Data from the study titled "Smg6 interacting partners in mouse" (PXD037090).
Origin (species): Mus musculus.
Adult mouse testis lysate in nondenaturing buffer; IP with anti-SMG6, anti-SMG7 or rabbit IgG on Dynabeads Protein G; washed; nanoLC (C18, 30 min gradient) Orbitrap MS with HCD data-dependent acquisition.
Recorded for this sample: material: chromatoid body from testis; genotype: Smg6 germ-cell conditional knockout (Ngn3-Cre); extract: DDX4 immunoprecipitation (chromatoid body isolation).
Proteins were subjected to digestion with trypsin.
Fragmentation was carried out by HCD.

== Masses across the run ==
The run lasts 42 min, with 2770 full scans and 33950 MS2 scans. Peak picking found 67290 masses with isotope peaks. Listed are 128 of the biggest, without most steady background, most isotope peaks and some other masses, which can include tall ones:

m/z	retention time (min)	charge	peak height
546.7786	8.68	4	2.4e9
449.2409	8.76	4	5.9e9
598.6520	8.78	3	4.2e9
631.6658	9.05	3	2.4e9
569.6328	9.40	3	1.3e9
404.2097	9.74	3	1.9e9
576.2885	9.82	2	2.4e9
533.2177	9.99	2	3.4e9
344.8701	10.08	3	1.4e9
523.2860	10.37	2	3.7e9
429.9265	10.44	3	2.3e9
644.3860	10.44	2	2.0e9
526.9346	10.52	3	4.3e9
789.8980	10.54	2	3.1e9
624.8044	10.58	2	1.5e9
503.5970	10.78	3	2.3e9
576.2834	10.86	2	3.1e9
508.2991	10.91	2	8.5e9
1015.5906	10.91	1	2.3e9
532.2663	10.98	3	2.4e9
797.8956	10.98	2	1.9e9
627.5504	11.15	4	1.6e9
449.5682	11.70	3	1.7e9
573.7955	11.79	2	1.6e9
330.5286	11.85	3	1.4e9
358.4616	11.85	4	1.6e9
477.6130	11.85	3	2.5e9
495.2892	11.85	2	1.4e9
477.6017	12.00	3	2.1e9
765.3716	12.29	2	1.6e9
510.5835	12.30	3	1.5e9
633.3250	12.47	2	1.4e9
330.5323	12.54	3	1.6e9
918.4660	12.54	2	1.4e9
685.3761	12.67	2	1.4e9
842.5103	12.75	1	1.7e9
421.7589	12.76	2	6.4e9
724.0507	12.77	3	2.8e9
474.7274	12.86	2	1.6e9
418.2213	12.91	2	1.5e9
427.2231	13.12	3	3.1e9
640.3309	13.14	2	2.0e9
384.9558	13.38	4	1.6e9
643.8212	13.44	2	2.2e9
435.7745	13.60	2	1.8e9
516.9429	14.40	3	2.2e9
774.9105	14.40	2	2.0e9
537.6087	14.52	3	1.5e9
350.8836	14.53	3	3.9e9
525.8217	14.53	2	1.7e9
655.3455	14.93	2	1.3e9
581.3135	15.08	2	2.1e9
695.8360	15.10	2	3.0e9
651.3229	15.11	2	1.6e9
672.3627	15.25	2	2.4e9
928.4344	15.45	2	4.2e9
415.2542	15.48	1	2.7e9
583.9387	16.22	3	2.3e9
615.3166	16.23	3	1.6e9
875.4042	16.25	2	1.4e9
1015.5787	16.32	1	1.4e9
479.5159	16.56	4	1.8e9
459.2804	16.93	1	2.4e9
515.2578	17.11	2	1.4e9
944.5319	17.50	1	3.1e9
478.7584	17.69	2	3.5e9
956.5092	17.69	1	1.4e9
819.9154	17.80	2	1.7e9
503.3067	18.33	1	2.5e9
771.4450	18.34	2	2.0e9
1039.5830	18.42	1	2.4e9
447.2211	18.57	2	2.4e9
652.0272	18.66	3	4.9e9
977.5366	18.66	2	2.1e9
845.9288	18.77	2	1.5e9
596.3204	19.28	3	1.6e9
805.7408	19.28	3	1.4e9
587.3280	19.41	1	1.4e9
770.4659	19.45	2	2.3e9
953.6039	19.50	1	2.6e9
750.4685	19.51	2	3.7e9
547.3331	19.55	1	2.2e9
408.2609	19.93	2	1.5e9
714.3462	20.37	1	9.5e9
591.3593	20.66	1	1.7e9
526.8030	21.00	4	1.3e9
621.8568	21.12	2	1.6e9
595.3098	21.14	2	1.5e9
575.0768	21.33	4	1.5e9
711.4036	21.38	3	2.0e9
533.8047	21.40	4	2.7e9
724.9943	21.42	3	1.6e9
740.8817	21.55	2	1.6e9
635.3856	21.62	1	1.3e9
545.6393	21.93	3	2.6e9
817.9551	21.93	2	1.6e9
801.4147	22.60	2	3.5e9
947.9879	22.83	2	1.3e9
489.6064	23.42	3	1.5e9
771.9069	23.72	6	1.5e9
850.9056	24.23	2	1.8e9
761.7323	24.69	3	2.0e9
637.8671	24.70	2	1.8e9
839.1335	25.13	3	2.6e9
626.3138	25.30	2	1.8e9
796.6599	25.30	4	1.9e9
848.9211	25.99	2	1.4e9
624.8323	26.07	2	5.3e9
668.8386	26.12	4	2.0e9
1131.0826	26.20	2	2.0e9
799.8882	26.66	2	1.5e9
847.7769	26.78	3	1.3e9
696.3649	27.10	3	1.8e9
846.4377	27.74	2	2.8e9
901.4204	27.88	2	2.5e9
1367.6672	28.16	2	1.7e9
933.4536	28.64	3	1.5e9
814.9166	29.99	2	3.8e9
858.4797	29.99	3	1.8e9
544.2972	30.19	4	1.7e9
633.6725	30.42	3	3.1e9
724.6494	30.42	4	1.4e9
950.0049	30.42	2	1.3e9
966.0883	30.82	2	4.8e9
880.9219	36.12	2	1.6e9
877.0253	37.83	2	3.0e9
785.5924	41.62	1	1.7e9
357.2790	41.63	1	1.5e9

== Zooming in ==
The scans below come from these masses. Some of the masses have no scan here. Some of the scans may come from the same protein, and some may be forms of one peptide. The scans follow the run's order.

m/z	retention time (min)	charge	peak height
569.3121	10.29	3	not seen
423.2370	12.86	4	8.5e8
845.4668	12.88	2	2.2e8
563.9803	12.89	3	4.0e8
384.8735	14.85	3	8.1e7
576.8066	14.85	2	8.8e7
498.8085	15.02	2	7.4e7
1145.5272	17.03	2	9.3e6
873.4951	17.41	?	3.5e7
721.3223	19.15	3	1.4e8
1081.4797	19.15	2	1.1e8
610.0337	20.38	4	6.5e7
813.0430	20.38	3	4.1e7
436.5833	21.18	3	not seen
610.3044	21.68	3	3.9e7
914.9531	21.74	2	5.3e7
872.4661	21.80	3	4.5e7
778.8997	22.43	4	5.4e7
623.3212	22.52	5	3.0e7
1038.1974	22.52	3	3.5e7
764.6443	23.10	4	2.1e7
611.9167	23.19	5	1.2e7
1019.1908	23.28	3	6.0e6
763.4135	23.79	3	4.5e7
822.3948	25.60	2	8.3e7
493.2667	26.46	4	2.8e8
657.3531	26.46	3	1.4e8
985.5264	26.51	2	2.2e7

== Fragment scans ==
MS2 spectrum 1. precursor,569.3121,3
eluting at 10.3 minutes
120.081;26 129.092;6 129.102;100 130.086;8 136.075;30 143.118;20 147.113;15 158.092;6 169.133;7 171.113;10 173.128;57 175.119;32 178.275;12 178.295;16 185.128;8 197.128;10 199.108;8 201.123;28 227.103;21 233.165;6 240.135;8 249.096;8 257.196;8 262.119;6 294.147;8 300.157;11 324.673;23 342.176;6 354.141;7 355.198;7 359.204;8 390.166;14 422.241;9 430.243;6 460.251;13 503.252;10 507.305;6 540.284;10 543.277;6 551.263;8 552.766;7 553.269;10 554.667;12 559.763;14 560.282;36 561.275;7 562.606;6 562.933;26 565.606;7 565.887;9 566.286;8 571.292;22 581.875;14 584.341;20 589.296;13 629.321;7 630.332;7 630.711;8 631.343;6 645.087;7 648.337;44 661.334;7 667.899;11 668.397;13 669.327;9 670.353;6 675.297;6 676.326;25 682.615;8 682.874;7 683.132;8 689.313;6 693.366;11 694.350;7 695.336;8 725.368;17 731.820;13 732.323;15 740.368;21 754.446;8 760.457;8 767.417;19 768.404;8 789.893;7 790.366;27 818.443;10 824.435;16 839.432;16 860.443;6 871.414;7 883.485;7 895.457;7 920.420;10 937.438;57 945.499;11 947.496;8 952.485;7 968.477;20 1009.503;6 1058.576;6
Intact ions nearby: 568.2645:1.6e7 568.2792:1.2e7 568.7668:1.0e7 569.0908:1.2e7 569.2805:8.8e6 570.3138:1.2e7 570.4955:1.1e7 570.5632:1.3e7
Leading candidate: KKPEYLEGLPEKM(ox)K
Estimated probability: 0.99
Alternative assignments: none
Source protein: Glutathione S-transferase Mu 2 (Gstm2, P15626)
Annotation: 147.113 [y1]; 294.147 [y2]; 422.241 [y3]; 648.337 [y5]; 324.673 [y5++]; 818.443 [y7]; 947.496 [y8]; 725.368 [y12++]; 257.196 [b2]; 129.102 [b2++]; 945.499 [b8]; 1058.576 [b9]; 130.086 [y1-NH3]; 584.341 [y5-CH4SO]; 630.332 [y5-H2O]; 754.446 [y7-CH4SO]; 883.485 [y8-CH4SO]; 693.366 [y12-CH4SO++]; 629.321 [b5-NH3]; 300.157 [internal-LEG]; 355.198 [internal-KPE]; 390.166 [internal-PEY]; 503.252 [internal-PEYL]; 689.313 [internal-PEYLEG]; 136.075 [immonium Y]

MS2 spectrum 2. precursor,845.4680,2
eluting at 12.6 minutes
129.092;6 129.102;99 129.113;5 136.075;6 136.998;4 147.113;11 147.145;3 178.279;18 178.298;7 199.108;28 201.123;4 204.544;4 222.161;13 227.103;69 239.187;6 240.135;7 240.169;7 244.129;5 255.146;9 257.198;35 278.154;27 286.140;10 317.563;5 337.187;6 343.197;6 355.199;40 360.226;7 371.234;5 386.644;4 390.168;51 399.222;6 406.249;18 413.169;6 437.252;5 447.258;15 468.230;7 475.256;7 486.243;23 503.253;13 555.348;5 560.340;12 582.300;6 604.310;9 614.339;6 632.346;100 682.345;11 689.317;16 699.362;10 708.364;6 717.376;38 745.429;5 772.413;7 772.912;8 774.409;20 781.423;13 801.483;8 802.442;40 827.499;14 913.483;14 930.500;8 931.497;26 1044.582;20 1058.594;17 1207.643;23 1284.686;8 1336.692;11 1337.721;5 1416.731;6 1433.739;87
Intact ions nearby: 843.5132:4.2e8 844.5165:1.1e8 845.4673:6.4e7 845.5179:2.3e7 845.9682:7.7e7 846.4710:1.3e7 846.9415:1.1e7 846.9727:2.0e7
Against scan 1, this peptide measures about 15.99 Da lighter. The peaks in common include scan 1's b2, b9 and y1. Shifted by that mass: that scan's y2 to 278.154, y3 to 406.249, y5 to 632.346, y7 to 802.442, y8 to 931.497.
Leading candidate: KKPEYLEGLPEKMK
Estimated probability: 0.99
Alternative assignments: none
Source protein: Glutathione S-transferase Mu 2 (Gstm2, P15626)
Annotation: 147.113 [y1]; 278.154 [y2]; 406.249 [y3]; 632.346 [y5]; 745.429 [y6]; 802.442 [y7]; 931.497 [y8]; 1044.582 [y9]; 1207.643 [y10]; 1336.692 [y11]; 1433.739 [y12]; 717.376 [y12++]; 781.423 [y13++]; 257.198 [b2]; 1058.594 [b9]; 1284.686 [b11]; 772.413 [b13++]; 129.102 [y1-H2O]; 614.339 [y5-H2O]; 913.483 [y8-H2O]; 1416.731 [y12-NH3]; 708.364 [y12-H2O++]; 772.912 [y13-NH3++]; 239.187 [b2-H2O]; 240.169 [b2-NH3]; 199.108 [internal-PE-CO]; 227.103 [internal-PE]; 337.187 [internal-KPE-H2O]; 355.199 [internal-KPE]; 390.168 [internal-PEY]; 486.243 [internal-PEKM]; 503.253 [internal-PEYL]; 689.317 [internal-PEYLEG]; 136.075 [immonium Y]

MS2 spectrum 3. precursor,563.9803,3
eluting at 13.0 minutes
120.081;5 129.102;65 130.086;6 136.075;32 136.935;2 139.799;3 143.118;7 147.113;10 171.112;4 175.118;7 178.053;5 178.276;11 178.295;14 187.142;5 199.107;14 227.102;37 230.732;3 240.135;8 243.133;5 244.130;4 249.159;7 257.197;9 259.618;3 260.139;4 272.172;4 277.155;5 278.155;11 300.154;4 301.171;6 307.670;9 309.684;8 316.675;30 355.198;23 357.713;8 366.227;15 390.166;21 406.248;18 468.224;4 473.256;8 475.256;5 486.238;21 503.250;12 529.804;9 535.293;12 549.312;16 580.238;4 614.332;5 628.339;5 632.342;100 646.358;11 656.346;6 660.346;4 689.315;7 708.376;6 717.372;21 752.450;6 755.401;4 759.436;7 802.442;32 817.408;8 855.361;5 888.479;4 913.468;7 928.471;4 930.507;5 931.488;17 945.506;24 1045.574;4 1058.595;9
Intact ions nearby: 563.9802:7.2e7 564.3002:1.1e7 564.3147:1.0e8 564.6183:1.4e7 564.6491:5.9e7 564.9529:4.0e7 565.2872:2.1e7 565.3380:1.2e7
The same neutral mass as scan 2, at another charge and at about the same time. The peaks in common include that scan's b9, y1, y2, y3, y5, y7, y8 and y12++.
Leading candidate: KKPEYLEGLPEKMK
Estimated probability: 0.99
Alternative assignments: none
Source protein: Glutathione S-transferase Mu 2 (Gstm2, P15626)
Annotation: 147.113 [y1]; 278.155 [y2]; 406.248 [y3]; 535.293 [y4]; 632.342 [y5]; 316.675 [y5++]; 802.442 [y7]; 931.488 [y8]; 717.372 [y12++]; 257.197 [b2]; 129.102 [b2++]; 646.358 [b5]; 759.436 [b6]; 888.479 [b7]; 945.506 [b8]; 473.256 [b8++]; 1058.595 [b9]; 529.804 [b9++]; 130.086 [y1-NH3]; 614.332 [y5-H2O]; 307.670 [y5-H2O++]; 913.468 [y8-H2O]; 708.376 [y12-H2O++]; 628.339 [b5-H2O]; 928.471 [b8-NH3]; 143.118 [internal-GL-CO]; 171.112 [internal-GL]; 199.107 [internal-PE-CO]; 227.102 [internal-PE]; 243.133 [internal-LE]; 249.159 [internal-YL-CO]; 277.155 [internal-YL]; 300.154 [internal-LEG]; 355.198 [internal-KPE]; 390.166 [internal-PEY]; 486.238 [internal-PEKM]; 503.250 [internal-PEYL]; 689.315 [internal-PEYLEG]; 136.075 [immonium Y]

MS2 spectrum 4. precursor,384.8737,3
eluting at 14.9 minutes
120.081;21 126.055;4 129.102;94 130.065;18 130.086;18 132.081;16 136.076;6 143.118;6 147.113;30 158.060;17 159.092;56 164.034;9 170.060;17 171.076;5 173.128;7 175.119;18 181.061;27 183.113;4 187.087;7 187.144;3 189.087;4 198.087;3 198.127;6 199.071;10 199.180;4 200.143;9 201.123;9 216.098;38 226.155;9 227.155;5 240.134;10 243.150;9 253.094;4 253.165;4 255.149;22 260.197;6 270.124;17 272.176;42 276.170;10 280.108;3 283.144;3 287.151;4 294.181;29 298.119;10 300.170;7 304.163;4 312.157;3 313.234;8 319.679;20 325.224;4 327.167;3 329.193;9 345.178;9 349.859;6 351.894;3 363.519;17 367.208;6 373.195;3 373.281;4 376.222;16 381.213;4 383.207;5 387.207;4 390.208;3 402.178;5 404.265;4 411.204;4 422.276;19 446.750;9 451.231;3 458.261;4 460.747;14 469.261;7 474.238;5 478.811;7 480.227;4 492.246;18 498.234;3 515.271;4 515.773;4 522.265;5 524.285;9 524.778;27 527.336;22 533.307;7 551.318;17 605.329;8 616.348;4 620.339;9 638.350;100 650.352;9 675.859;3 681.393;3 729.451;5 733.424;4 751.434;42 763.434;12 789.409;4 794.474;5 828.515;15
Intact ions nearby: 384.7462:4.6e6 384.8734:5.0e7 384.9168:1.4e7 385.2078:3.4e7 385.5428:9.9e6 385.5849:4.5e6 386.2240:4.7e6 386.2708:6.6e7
Leading candidate: SQWLSEKFK
Estimated probability: 0.99
Alternative assignments: none
Source protein: Glutathione S-transferase Mu 2 (Gstm2, P15626) (or a close relative)
Annotation: 147.113 [y1]; 294.181 [y2]; 422.276 [y3]; 551.318 [y4]; 638.350 [y5]; 319.679 [y5++]; 751.434 [y6]; 376.222 [y6++]; 469.261 [y7++]; 216.098 [b2]; 402.178 [b3]; 129.102 [y1-H2O]; 130.086 [y1-NH3]; 276.170 [y2-H2O]; 404.265 [y3-H2O]; 533.307 [y4-H2O]; 620.339 [y5-H2O]; 733.424 [y6-H2O]; 460.747 [y7-NH3++]; 524.285 [y8-H2O++]; 524.778 [y8-NH3++]; 198.087 [b2-H2O]; 199.071 [b2-NH3]; 498.234 [b4-NH3]; 173.128 [internal-LS-CO]; 183.113 [internal-LS-H2O]; 201.123 [internal-LS]; 272.176 [internal-WL-CO]; 300.170 [internal-WL]; 327.167 [internal-SEK-H2O]; 345.178 [internal-SEK]; 458.261 [internal-LSEK]; 492.246 [internal-SEKF]; 120.081 [immonium F]; 159.092 [immonium W]

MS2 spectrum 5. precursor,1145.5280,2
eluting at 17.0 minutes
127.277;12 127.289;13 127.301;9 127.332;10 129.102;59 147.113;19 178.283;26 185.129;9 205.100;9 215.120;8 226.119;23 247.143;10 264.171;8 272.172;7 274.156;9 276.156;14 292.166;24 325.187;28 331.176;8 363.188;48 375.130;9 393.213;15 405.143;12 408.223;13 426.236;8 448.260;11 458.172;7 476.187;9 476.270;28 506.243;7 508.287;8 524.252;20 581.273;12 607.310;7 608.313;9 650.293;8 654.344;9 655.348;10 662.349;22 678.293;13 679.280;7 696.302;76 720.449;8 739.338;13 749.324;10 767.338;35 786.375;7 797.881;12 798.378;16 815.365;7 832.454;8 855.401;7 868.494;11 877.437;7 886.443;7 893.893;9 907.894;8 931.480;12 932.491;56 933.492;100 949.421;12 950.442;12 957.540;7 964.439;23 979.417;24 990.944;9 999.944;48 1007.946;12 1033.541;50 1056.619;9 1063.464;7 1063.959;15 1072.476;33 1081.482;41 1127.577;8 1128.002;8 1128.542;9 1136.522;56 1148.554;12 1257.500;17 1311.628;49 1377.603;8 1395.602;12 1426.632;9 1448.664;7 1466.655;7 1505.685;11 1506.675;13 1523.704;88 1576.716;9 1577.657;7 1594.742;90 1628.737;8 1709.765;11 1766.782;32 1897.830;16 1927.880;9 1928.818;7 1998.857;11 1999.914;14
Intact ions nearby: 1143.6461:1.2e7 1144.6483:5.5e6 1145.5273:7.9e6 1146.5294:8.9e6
Leading candidate: KYTMGDAPDYDRSQWLSEK
Estimated probability: 0.99
Alternative assignments: none
Source protein: Glutathione S-transferase Mu 2 (Gstm2, P15626)
Annotation: 147.113 [y1]; 276.156 [y2]; 363.188 [y3]; 476.270 [y4]; 662.349 [y5]; 877.437 [y7]; 1033.541 [y8]; 1148.554 [y9]; 1311.628 [y10]; 1426.632 [y11]; 1523.704 [y12]; 1594.742 [y13]; 797.881 [y13++]; 1709.765 [y14]; 855.401 [y14++]; 1766.782 [y15]; 1897.830 [y16]; 949.421 [y16++]; 1998.857 [y17]; 999.944 [y17++]; 1081.482 [y18++]; 292.166 [b2]; 393.213 [b3]; 524.252 [b4]; 581.273 [b5]; 696.302 [b6]; 767.338 [b7]; 979.417 [b9]; 1257.500 [b11]; 907.894 [b15++]; 1927.880 [b16]; 964.439 [b16++]; 1007.946 [b17++]; 1072.476 [b18++]; 129.102 [y1-H2O]; 1505.685 [y12-H2O]; 1506.675 [y12-NH3]; 1576.716 [y13-H2O]; 990.944 [y17-H2O++]; 274.156 [b2-H2O]; 506.243 [b4-H2O]; 678.293 [b6-H2O]; 679.280 [b6-NH3]; 749.324 [b7-H2O]; 1395.602 [b12-H2O]; 1063.464 [b18-H2O++]; 1063.959 [b18-NH3++]; 264.171 [a2]; 739.338 [a7]; 1136.522 [precursor-H2O++]; 375.130 [internal-MGDA]; 405.143 [internal-TMGD]; 798.378 [y13++ isotope]

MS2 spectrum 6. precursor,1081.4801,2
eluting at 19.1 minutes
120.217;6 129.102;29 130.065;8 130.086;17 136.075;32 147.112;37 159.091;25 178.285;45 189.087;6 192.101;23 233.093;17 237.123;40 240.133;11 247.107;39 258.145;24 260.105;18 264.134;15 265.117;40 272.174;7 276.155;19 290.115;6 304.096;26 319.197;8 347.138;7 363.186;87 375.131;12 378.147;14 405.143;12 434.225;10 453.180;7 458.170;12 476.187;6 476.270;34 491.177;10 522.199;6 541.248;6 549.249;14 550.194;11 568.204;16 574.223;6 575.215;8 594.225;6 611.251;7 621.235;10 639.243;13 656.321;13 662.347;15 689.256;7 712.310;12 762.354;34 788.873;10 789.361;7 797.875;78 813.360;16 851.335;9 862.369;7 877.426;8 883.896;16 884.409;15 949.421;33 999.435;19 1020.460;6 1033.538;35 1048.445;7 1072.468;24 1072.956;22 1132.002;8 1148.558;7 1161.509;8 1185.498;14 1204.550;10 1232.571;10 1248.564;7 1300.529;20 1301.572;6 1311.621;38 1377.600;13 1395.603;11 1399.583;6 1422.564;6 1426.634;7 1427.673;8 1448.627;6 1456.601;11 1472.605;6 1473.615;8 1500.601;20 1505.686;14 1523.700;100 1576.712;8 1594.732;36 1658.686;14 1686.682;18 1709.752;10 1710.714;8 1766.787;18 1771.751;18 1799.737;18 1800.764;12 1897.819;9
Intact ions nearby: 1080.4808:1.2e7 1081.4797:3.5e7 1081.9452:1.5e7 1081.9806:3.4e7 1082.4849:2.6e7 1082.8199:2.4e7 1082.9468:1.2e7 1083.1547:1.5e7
Compared with scan 5, this peptide measures about 128.10 Da lighter. Recurring here: scan 5's y11, y12, y13, y13++, y14, y15, y16 and y16++. Shifted by that mass: scan 5's b3 to 265.117 (b2 here), b5 to 453.180 (b4 here), b6 to 568.204 (b5 here), b7 to 639.243 (b6 here), b9 to 851.335 (b8 here).
Leading candidate: YTMGDAPDYDRSQWLSEK
Estimated probability: 0.99
Alternative assignments: none
Source protein: Glutathione S-transferase Mu 2 (Gstm2, P15626) (or a close relative)
Annotation: 147.112 [y1]; 276.155 [y2]; 363.186 [y3]; 476.270 [y4]; 662.347 [y5]; 877.426 [y7]; 1033.538 [y8]; 1148.558 [y9]; 1311.621 [y10]; 656.321 [y10++]; 1426.634 [y11]; 1523.700 [y12]; 762.354 [y12++]; 1594.732 [y13]; 797.875 [y13++]; 1709.752 [y14]; 1766.787 [y15]; 883.896 [y15++]; 1897.819 [y16]; 949.421 [y16++]; 265.117 [b2]; 453.180 [b4]; 568.204 [b5]; 639.243 [b6]; 851.335 [b8]; 1500.601 [b13]; 1686.682 [b14]; 1799.737 [b15]; 129.102 [y1-H2O]; 130.086 [y1-NH3]; 258.145 [y2-H2O]; 1505.686 [y12-H2O]; 1576.712 [y13-H2O]; 788.873 [y13-H2O++]; 789.361 [y13-NH3++]; 247.107 [b2-H2O]; 378.147 [b3-H2O]; 550.194 [b5-H2O]; 621.235 [b6-H2O]; 237.123 [a2]; 611.251 [a6]; 1472.605 [a13]; 1658.686 [a14]; 1072.468 [precursor-H2O++]; 1072.956 [precursor-NH3++]; 233.093 [internal-TM]; 290.115 [internal-TMG]; 304.096 [internal-MGD]; 375.131 [internal-MGDA]; 405.143 [internal-TMGD]; 491.177 [internal-PDYD]; 136.075 [immonium Y]; 159.091 [immonium W]; 1473.615 [a13 isotope]
Probably co-isolated: QYANDNGVDGEWTYDDATK (2+), giving 319.197 [y3]; 434.225 [y4]; 549.249 [y5]; 712.310 [y6]; 813.360 [y7]; 862.369 [b8]; 999.435 [y8]; 1185.498 [y10]; 1300.529 [y11]

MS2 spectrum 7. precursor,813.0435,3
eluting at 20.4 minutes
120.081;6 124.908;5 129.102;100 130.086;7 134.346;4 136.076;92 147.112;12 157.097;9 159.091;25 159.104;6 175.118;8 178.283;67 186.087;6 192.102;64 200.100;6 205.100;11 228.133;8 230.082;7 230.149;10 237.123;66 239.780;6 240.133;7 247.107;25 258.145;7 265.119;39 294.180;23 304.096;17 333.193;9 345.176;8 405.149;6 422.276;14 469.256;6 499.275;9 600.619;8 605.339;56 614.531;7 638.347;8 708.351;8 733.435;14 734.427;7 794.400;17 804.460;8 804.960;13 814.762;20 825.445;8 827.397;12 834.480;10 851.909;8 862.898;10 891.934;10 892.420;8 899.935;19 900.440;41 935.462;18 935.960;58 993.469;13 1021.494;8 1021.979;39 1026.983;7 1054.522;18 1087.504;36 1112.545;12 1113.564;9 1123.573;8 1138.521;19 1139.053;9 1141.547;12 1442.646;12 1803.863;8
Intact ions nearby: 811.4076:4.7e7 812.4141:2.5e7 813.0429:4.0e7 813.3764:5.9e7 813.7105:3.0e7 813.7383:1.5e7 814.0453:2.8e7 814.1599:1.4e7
Relative to scan 6, this peptide measures about 275.16 Da heavier. Recurring here: that scan's b2 and y1. Shifted by that mass, divided by the ion's charge: that scan's y3 to 638.347 (y5 here), y12++ to 899.935 (y14++ here), y13++ to 935.462 (y15++ here), y15++ to 1021.494 (y17++ here).
Leading candidate: YTMGDAPDYDRSQWLSEKFK
Estimated probability: 0.90
Alternative assignments: none
Source protein: Glutathione S-transferase Mu 2 (Gstm2, P15626) (or a close relative)
Annotation: 147.112 [y1]; 294.180 [y2]; 422.276 [y3]; 638.347 [y5]; 469.256 [y7++]; 899.935 [y14++]; 935.462 [y15++]; 1021.494 [y17++]; 265.119 [b2]; 129.102 [y1-H2O]; 130.086 [y1-NH3]; 733.435 [y6-H2O]; 247.107 [b2-H2O]; 237.123 [a2]; 304.096 [internal-MGD]; 345.176 [internal-SEK]; 120.081 [immonium F]; 136.076 [immonium Y]; 159.091 [immonium W]

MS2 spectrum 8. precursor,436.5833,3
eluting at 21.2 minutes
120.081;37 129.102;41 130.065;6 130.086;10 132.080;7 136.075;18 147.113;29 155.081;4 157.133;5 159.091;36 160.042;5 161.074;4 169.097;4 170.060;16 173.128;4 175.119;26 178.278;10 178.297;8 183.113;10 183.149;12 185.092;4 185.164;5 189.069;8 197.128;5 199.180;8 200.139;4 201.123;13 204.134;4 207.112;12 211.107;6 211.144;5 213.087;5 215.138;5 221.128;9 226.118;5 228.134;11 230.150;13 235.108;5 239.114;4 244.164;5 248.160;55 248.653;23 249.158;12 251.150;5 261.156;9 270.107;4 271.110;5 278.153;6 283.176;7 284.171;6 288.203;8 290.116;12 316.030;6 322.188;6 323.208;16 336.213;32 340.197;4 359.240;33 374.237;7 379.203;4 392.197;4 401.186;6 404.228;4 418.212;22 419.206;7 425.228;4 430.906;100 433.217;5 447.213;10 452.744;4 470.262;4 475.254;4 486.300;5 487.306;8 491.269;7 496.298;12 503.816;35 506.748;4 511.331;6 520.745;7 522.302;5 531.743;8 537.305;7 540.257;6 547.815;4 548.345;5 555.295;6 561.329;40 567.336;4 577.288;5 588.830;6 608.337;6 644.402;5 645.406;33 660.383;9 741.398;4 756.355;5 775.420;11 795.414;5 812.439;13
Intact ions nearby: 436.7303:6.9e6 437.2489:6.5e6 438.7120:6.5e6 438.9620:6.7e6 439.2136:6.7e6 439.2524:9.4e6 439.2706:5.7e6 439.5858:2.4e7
Leading candidate: WDIRGLAHAIR
Estimated probability: 0.99
Alternative assignments: none
Source protein: Glutathione S-transferase Mu 2 (Gstm2, P15626) (or a close relative)
Annotation: 175.119 [y1]; 288.203 [y2]; 359.240 [y3]; 496.298 [y4]; 248.653 [y4++]; 567.336 [y5]; 284.171 [y5++]; 503.816 [y9++]; 336.213 [y9+++]; 561.329 [y10++]; 741.398 [b6]; 812.439 [b7]; 475.254 [b8++]; 795.414 [b7-NH3]; 430.906 [precursor-NH3+++]; 322.188 [internal-LAH]; 159.091 [immonium W]

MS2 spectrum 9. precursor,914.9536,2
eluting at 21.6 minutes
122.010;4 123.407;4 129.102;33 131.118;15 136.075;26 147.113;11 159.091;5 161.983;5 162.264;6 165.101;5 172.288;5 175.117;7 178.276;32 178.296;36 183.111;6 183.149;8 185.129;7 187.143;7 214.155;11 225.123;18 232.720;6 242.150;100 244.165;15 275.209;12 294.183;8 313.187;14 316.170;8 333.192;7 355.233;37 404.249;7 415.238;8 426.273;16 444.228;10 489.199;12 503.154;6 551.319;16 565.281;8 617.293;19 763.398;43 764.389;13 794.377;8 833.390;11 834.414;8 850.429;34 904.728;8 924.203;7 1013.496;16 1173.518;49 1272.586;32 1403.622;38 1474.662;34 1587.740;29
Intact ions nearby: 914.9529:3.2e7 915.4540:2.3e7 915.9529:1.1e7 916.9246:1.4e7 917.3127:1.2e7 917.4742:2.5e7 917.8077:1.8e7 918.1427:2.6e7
Leading candidate: IQLAMVC(cam)YSPDFEKK
Estimated probability: 0.99
Alternative assignments: none
Source protein: Glutathione S-transferase Mu 2 (Gstm2, P15626)
Annotation: 147.113 [y1]; 275.209 [y2]; 404.249 [y3]; 551.319 [y4]; 763.398 [y6]; 850.429 [y7]; 1013.496 [y8]; 1173.518 [y9]; 1272.586 [y10]; 1403.622 [y11]; 1474.662 [y12]; 1587.740 [y13]; 794.377 [y13++]; 242.150 [b2]; 355.233 [b3]; 426.273 [b4]; 129.102 [y1-H2O]; 833.390 [y7-NH3]; 225.123 [b2-NH3]; 214.155 [a2]; 185.129 [internal-LA]; 313.187 [internal-QLA]; 316.170 [internal-LAM]; 415.238 [internal-LAMV]; 444.228 [internal-QLAM]; 489.199 [internal-PDFE]; 617.293 [internal-PDFEK]; 136.075 [immonium Y]

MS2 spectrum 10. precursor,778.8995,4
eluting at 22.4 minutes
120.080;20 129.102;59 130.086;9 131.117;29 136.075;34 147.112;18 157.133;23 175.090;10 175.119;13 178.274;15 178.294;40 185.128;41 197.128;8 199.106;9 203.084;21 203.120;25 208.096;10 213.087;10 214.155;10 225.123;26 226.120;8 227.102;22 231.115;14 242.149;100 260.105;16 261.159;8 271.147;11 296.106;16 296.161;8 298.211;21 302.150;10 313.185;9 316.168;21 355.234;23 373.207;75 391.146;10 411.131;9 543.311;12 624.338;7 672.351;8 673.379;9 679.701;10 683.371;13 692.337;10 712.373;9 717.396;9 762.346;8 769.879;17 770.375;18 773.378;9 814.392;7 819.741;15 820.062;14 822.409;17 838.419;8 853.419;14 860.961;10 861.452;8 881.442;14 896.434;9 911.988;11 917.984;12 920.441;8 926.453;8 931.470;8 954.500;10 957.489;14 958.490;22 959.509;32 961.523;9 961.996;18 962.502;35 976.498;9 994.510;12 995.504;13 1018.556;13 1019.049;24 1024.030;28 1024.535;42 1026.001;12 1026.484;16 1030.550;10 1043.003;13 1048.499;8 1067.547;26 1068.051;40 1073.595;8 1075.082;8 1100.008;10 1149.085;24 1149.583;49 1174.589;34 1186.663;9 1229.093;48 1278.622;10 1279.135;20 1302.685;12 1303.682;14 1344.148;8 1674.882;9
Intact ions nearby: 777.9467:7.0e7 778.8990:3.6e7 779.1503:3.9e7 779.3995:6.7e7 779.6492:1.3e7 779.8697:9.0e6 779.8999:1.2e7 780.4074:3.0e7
Compared with scan 9, the neutral mass is about 1283.68 Da heavier. The peaks in common include scan 9's b2, b3 and y1.
Leading candidate: IQLAMVC(cam)YSPDFEKKKPEYLEGLPEK
Estimated probability: 0.99
Alternative assignments: none
Source protein: Glutathione S-transferase Mu 2 (Gstm2, P15626)
Annotation: 147.112 [y1]; 373.207 [y3]; 543.311 [y5]; 672.351 [y6]; 1174.589 [y10]; 1302.685 [y11]; 917.984 [y15++]; 1024.030 [y17++]; 1067.547 [y18++]; 1149.085 [y19++]; 1229.093 [y20++]; 819.741 [y20+++]; 1278.622 [y21++]; 1344.148 [y22++]; 896.434 [y22+++]; 242.149 [b2]; 355.234 [b3]; 814.392 [b20+++]; 129.102 [y1-H2O]; 130.086 [y1-NH3]; 931.470 [y8-NH3]; 225.123 [b2-NH3]; 1048.499 [b9-H2O]; 214.155 [a2]; 302.150 [internal-AMV]; 313.185 [internal-QLA]; 316.168 [internal-LAM]; 391.146 [internal-MVC(cam)]; 411.131 [internal-C(cam)YS]; 120.080 [immonium F]; 136.075 [immonium Y]; 1024.535 [y17++ isotope]; 1068.051 [y18++ isotope]; 1149.583 [y19++ isotope]; 1279.135 [y21++ isotope]; 1303.682 [y11 isotope]

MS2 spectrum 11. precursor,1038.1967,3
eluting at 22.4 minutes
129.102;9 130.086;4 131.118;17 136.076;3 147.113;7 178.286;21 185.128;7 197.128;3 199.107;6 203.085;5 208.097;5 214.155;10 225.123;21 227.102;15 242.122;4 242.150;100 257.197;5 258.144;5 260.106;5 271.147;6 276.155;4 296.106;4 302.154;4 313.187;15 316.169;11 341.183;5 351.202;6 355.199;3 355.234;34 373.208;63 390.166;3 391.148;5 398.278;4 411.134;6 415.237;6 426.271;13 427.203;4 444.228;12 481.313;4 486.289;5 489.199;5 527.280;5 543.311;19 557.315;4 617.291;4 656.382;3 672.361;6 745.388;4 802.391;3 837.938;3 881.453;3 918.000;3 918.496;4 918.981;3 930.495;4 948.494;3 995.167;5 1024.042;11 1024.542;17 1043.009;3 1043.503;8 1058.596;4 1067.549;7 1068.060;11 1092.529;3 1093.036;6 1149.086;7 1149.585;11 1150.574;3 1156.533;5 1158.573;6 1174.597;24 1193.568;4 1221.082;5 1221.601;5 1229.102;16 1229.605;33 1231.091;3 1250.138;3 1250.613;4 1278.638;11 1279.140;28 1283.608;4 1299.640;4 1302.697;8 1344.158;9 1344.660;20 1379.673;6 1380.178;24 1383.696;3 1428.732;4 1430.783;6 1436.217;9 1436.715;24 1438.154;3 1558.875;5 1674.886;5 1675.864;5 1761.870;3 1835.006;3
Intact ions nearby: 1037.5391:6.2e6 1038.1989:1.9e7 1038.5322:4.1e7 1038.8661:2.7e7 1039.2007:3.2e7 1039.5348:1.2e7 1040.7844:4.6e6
The same neutral mass as scan 10, at another charge and at about the same time. Recurring here: scan 10's y11, y15++, y17++, y18++, y19++, y20++, y21++ and y22++.
Leading candidate: IQLAMVC(cam)YSPDFEKKKPEYLEGLPEK
Estimated probability: 0.99
Alternative assignments: none
Source protein: Glutathione S-transferase Mu 2 (Gstm2, P15626)
Annotation: 147.113 [y1]; 276.155 [y2]; 373.208 [y3]; 486.289 [y4]; 543.311 [y5]; 672.361 [y6]; 948.494 [y8]; 1174.597 [y10]; 1302.697 [y11]; 1430.783 [y12]; 1558.875 [y13]; 1835.006 [y15]; 918.000 [y15++]; 1024.042 [y17++]; 1067.549 [y18++]; 1149.086 [y19++]; 1229.102 [y20++]; 1278.638 [y21++]; 1344.158 [y22++]; 1379.673 [y23++]; 1436.217 [y24++]; 242.150 [b2]; 355.234 [b3]; 426.271 [b4]; 557.315 [b5]; 656.382 [b6]; 129.102 [y1-H2O]; 130.086 [y1-NH3]; 258.144 [y2-H2O]; 355.199 [y3-H2O]; 930.495 [y8-H2O]; 225.123 [b2-NH3]; 214.155 [a2]; 398.278 [a4]; 185.128 [internal-LA]; 199.107 [internal-PE-CO]; 203.085 [internal-AM]; 227.102 [internal-PE]; 257.197 [internal-KK]; 260.106 [internal-VC(cam)]; 302.154 [internal-AMV]; 313.187 [internal-QLA]; 316.169 [internal-LAM]; 390.166 [internal-PEY]; 391.148 [internal-MVC(cam)]; 411.134 [internal-C(cam)YS]; 415.237 [internal-LAMV]; 444.228 [internal-QLAM]; 489.199 [internal-PDFE]; 617.291 [internal-PDFEK]; 745.388 [internal-PDFEKK]; 136.076 [immonium Y]; 918.496 [y15++ isotope]; 1024.542 [y17++ isotope]; 1068.060 [y18++ isotope]; 1149.585 [y19++ isotope]; 1229.605 [y20++ isotope]; 1279.140 [y21++ isotope]; 1344.660 [y22++ isotope]; 1436.715 [y24++ isotope]

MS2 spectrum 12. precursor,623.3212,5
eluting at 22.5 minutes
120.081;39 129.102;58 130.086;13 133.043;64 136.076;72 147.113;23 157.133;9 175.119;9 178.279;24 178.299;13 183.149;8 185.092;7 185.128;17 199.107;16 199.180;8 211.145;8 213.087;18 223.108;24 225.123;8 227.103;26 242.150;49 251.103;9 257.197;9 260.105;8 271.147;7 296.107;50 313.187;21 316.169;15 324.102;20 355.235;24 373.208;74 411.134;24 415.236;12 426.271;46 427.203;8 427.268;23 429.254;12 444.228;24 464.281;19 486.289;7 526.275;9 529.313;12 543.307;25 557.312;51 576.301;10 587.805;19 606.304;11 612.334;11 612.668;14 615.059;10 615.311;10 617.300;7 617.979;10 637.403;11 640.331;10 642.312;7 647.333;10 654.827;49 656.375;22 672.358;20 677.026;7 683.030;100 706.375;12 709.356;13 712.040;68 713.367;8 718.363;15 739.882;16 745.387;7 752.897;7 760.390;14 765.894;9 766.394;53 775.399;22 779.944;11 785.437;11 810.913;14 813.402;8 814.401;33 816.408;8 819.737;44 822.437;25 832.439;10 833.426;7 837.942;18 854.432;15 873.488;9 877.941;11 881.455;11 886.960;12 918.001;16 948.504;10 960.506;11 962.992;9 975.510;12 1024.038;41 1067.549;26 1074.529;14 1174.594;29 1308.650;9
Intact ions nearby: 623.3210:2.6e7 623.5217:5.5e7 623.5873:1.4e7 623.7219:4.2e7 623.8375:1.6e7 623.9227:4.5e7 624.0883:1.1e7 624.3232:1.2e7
The same neutral mass as scan 10, at another charge and at about the same time. Shared peaks include that scan's y3, y5, y6, y10, y15++, y17++, y18++ and y20+++.
Leading candidate: IQLAMVC(cam)YSPDFEKKKPEYLEGLPEK
Estimated probability: 0.99
Alternative assignments: none
Source protein: Glutathione S-transferase Mu 2 (Gstm2, P15626)
Annotation: 147.113 [y1]; 373.208 [y3]; 486.289 [y4]; 543.307 [y5]; 672.358 [y6]; 785.437 [y7]; 948.504 [y8]; 1174.594 [y10]; 587.805 [y10++]; 779.944 [y13++]; 918.001 [y15++]; 612.334 [y15+++]; 975.510 [y16++]; 1024.038 [y17++]; 683.030 [y17+++]; 1067.549 [y18++]; 712.040 [y18+++]; 766.394 [y19+++]; 819.737 [y20+++]; 242.150 [b2]; 355.235 [b3]; 426.271 [b4]; 557.312 [b5]; 656.375 [b6]; 816.408 [b7]; 814.401 [b20+++]; 129.102 [y1-H2O]; 130.086 [y1-NH3]; 225.123 [b2-NH3]; 1074.529 [b18-NH3++]; 529.313 [a5]; 157.133 [internal-LA-CO]; 183.149 [internal-LP-CO]; 185.092 [internal-SP]; 185.128 [internal-LA]; 199.107 [internal-PE-CO]; 211.145 [internal-LP]; 213.087 [internal-PD]; 223.108 [internal-YS-CO]; 227.103 [internal-PE]; 251.103 [internal-YS]; 257.197 [internal-KK]; 260.105 [internal-VC(cam)]; 296.107 [internal-C(cam)Y-CO]; 313.187 [internal-QLA]; 316.169 [internal-LAM]; 324.102 [internal-C(cam)Y]; 411.134 [internal-C(cam)YS]; 415.236 [internal-LAMV]; 444.228 [internal-QLAM]; 745.387 [internal-PDFEKK]; 120.081 [immonium F]; 133.043 [immonium C(cam)]; 136.076 [immonium Y]; 612.668 [y15+++ isotope]

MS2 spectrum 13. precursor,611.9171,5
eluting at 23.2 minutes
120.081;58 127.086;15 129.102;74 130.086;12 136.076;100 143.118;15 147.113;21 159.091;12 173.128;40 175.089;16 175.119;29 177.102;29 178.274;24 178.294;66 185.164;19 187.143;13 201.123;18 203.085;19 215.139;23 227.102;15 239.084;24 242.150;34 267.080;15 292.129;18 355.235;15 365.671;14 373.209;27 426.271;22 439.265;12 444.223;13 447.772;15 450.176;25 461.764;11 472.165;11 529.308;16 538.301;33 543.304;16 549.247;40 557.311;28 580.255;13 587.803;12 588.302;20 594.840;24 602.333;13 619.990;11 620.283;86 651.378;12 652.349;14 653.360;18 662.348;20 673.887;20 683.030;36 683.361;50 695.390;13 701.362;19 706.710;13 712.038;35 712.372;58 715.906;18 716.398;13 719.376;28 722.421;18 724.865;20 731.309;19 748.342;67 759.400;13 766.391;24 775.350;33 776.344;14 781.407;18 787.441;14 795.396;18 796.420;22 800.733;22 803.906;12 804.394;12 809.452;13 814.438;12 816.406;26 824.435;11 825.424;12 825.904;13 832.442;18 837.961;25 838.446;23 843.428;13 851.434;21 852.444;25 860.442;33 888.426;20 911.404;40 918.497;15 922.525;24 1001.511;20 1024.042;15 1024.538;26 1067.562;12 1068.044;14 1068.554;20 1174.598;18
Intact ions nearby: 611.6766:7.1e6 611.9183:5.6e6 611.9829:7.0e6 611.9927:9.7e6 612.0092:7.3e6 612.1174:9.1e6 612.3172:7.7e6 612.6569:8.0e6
Against scan 11, the neutral mass is about 57.02 Da lighter. Shared peaks include that scan's b3, b4, b5, y1, y3, y10, y17++ and y18++.
Leading candidate: IQLAMVCYSPDFEKKKPEYLEGLPEK
Estimated probability: 0.99
Alternative assignments: none
Source protein: Glutathione S-transferase Mu 2 (Gstm2, P15626)
Annotation: 147.113 [y1]; 373.209 [y3]; 1174.598 [y10]; 587.803 [y10++]; 715.906 [y12++]; 1024.042 [y17++]; 683.030 [y17+++]; 1067.562 [y18++]; 712.038 [y18+++]; 766.391 [y19+++]; 800.733 [y20+++]; 242.150 [b2]; 355.235 [b3]; 426.271 [b4]; 557.311 [b5]; 129.102 [y1-H2O]; 130.086 [y1-NH3]; 120.081 [immonium F]; 136.076 [immonium Y]; 683.361 [y17+++ isotope]; 712.372 [y18+++ isotope]; 1024.538 [y17++ isotope]

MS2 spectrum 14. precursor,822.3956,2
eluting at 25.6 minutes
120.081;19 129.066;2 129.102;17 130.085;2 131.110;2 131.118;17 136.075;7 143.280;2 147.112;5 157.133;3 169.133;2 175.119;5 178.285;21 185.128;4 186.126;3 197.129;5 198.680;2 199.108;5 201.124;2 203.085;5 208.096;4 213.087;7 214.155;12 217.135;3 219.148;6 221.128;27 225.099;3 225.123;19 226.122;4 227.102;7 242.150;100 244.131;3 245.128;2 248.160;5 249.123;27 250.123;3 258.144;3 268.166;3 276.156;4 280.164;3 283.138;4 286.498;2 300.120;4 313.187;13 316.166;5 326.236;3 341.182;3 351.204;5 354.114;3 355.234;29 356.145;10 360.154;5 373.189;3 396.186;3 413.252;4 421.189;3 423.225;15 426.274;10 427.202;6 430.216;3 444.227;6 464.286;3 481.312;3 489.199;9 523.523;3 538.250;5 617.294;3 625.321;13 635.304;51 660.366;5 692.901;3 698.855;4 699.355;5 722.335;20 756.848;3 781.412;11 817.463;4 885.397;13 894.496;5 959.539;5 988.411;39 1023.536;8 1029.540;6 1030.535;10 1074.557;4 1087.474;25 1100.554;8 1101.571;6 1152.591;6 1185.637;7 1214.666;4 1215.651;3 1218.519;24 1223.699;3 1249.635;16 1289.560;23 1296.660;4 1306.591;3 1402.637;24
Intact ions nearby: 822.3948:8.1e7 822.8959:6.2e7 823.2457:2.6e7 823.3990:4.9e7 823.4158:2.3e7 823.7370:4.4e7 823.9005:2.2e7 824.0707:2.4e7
Relative to scan 9, the neutral mass is about 185.12 Da lighter. Shared peaks include scan 9's b2, b3, b4 and y1. Shifted by that mass: that scan's y9 to 988.411 (y8 here), y10 to 1087.474 (y9 here), y11 to 1218.519 (y10 here), y12 to 1289.560 (y11 here), y13 to 1402.637 (y12 here).
Leading candidate: IQLAMVCYSPDFEK
Estimated probability: 0.99
Alternative assignments: none
Source protein: Glutathione S-transferase Mu 2 (Gstm2, P15626)
Annotation: 147.112 [y1]; 276.156 [y2]; 423.225 [y3]; 538.250 [y4]; 635.304 [y5]; 722.335 [y6]; 885.397 [y7]; 988.411 [y8]; 1087.474 [y9]; 1218.519 [y10]; 1289.560 [y11]; 1402.637 [y12]; 242.150 [b2]; 355.234 [b3]; 426.274 [b4]; 129.102 [y1-H2O]; 130.085 [y1-NH3]; 258.144 [y2-H2O]; 617.294 [y5-H2O]; 756.848 [y13-H2O++]; 225.123 [b2-NH3]; 214.155 [a2]; 157.133 [internal-LA-CO]; 185.128 [internal-LA]; 203.085 [internal-AM]; 213.087 [internal-PD]; 300.120 [internal-SPD]; 313.187 [internal-QLA]; 354.114 [internal-CYS]; 360.154 [internal-PDF]; 444.227 [internal-QLAM]; 489.199 [internal-PDFE]; 120.081 [immonium F]; 136.075 [immonium Y]

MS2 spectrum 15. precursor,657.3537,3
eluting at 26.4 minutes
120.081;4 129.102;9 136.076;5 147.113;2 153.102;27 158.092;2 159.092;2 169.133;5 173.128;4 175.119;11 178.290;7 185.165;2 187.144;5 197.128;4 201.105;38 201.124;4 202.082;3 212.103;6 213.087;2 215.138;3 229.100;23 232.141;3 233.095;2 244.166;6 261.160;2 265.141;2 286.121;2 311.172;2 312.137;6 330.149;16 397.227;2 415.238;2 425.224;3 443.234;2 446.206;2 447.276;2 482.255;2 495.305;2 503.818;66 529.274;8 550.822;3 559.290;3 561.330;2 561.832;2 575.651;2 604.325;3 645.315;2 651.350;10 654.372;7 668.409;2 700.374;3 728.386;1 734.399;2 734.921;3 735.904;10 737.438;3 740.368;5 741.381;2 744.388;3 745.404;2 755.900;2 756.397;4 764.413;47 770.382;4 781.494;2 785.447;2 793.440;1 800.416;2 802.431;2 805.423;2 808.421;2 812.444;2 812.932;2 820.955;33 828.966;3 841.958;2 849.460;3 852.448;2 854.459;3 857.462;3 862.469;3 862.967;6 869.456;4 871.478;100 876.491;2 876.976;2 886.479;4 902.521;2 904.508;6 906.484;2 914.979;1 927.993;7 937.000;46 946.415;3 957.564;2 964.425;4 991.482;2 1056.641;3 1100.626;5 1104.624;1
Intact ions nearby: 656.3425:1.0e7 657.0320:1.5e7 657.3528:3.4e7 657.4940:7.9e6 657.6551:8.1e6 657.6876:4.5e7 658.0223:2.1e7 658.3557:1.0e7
Relative to scan 8, the neutral mass is about 662.31 Da heavier. Shared peaks include that scan's y1, y9++ and y10++.
Leading candidate: PMTLGYWDIRGLAHAIR
Estimated probability: 0.99
Alternative assignments: none
Source protein: Glutathione S-transferase Mu 2 (Gstm2, P15626) (or a close relative)
Annotation: 175.119 [y1]; 737.438 [y7]; 447.276 [y8++]; 503.818 [y9++]; 561.330 [y10++]; 654.372 [y11++]; 735.904 [y12++]; 764.413 [y13++]; 820.955 [y14++]; 871.478 [y15++]; 937.000 [y16++]; 229.100 [b2]; 330.149 [b3]; 443.234 [b4]; 964.425 [b8]; 158.092 [y1-NH3]; 495.305 [y9-NH3++]; 1104.624 [y10-NH3]; 755.900 [y13-NH3++]; 812.444 [y14-NH3++]; 862.469 [y15-H2O++]; 862.967 [y15-NH3++]; 927.993 [y16-H2O++]; 312.137 [b3-H2O]; 425.224 [b4-H2O]; 946.415 [b8-H2O]; 201.105 [a2]; 415.238 [a4]; 651.350 [precursor-H2O+++]; 187.144 [internal-TL-CO]; 197.128 [internal-TL-H2O]; 215.138 [internal-TL]; 233.095 [internal-MT]; 136.076 [immonium Y]; 159.092 [immonium W]; 561.832 [y10++ isotope]

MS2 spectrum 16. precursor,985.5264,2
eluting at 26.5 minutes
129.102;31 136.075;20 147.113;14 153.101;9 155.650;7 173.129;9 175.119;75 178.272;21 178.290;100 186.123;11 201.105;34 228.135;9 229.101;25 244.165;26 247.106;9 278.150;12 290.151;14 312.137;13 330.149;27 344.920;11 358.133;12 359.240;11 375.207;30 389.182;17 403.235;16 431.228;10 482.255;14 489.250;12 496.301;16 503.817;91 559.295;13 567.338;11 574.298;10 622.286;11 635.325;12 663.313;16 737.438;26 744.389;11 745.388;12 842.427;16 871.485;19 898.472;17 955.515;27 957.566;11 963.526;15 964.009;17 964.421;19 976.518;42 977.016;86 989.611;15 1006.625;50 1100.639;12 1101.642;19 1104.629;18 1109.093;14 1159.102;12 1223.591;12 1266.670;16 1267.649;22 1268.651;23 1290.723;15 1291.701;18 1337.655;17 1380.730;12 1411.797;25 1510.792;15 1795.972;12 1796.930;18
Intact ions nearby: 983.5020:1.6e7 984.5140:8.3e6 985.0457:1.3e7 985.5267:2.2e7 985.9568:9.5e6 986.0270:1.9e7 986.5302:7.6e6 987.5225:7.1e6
The same neutral mass as scan 15, in a different charge state and at about the same time. The peaks in common include scan 15's b2, b3, b8, y1, y7, y9++ and y15++.
Leading candidate: PMTLGYWDIRGLAHAIR
Estimated probability: 0.99
Alternative assignments: none
Source protein: Glutathione S-transferase Mu 2 (Gstm2, P15626) (or a close relative)
Annotation: 175.119 [y1]; 359.240 [y3]; 496.301 [y4]; 567.338 [y5]; 737.438 [y7]; 1006.625 [y9]; 503.817 [y9++]; 871.485 [y15++]; 229.101 [b2]; 330.149 [b3]; 663.313 [b6]; 964.421 [b8]; 898.472 [b16++]; 989.611 [y9-NH3]; 1104.629 [y10-NH3]; 1290.723 [y11-NH3]; 1510.792 [y13-NH3]; 312.137 [b3-H2O]; 201.105 [a2]; 635.325 [a6]; 976.518 [precursor-H2O++]; 977.016 [precursor-NH3++]; 136.075 [immonium Y]

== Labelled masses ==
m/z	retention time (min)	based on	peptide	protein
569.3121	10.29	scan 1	KKPEYLEGLPEKM(ox)K	Gstm2
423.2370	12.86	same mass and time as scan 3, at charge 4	KKPEYLEGLPEKMK	Gstm2
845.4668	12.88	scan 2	KKPEYLEGLPEKMK	Gstm2
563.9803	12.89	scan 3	KKPEYLEGLPEKMK	Gstm2
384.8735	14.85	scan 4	SQWLSEKFK	Gstm2 (or a close relative)
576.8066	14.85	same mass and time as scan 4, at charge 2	SQWLSEKFK	Gstm2 (or a close relative)
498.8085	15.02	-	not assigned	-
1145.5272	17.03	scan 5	KYTMGDAPDYDRSQWLSEK	Gstm2
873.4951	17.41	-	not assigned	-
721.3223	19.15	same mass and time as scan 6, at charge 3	YTMGDAPDYDRSQWLSEK	Gstm2 (or a close relative)
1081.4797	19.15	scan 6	YTMGDAPDYDRSQWLSEK	Gstm2 (or a close relative)
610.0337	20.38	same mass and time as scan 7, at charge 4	YTMGDAPDYDRSQWLSEKFK	Gstm2 (or a close relative)
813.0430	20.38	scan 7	YTMGDAPDYDRSQWLSEKFK	Gstm2 (or a close relative)
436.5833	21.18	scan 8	WDIRGLAHAIR	Gstm2 (or a close relative)
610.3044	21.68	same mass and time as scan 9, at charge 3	IQLAMVC(cam)YSPDFEKK	Gstm2
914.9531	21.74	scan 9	IQLAMVC(cam)YSPDFEKK	Gstm2
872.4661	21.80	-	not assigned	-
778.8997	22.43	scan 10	IQLAMVC(cam)YSPDFEKKKPEYLEGLPEK	Gstm2
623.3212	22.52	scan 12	IQLAMVC(cam)YSPDFEKKKPEYLEGLPEK	Gstm2
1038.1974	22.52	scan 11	IQLAMVC(cam)YSPDFEKKKPEYLEGLPEK	Gstm2
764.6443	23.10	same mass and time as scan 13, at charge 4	IQLAMVCYSPDFEKKKPEYLEGLPEK	Gstm2
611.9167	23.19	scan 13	IQLAMVCYSPDFEKKKPEYLEGLPEK	Gstm2
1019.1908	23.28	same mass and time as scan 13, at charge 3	IQLAMVCYSPDFEKKKPEYLEGLPEK	Gstm2
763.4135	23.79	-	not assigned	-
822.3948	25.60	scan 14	IQLAMVCYSPDFEK	Gstm2
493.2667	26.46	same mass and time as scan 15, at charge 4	PMTLGYWDIRGLAHAIR	Gstm2 (or a close relative)
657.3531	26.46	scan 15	PMTLGYWDIRGLAHAIR	Gstm2 (or a close relative)
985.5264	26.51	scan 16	PMTLGYWDIRGLAHAIR	Gstm2 (or a close relative)

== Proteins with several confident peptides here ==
- Scans 1, 2, 3, 4, 5, 6, 7, 8, 9, 10, 11, 12, 13, 14, 15 and 16: 10 peptides of Glutathione S-transferase Mu 2 (Gstm2, P15626). These scans cover residues 2-18, 32-52 and 109-136 of its 218 residues. 5 of the peptides could also come from a close relative.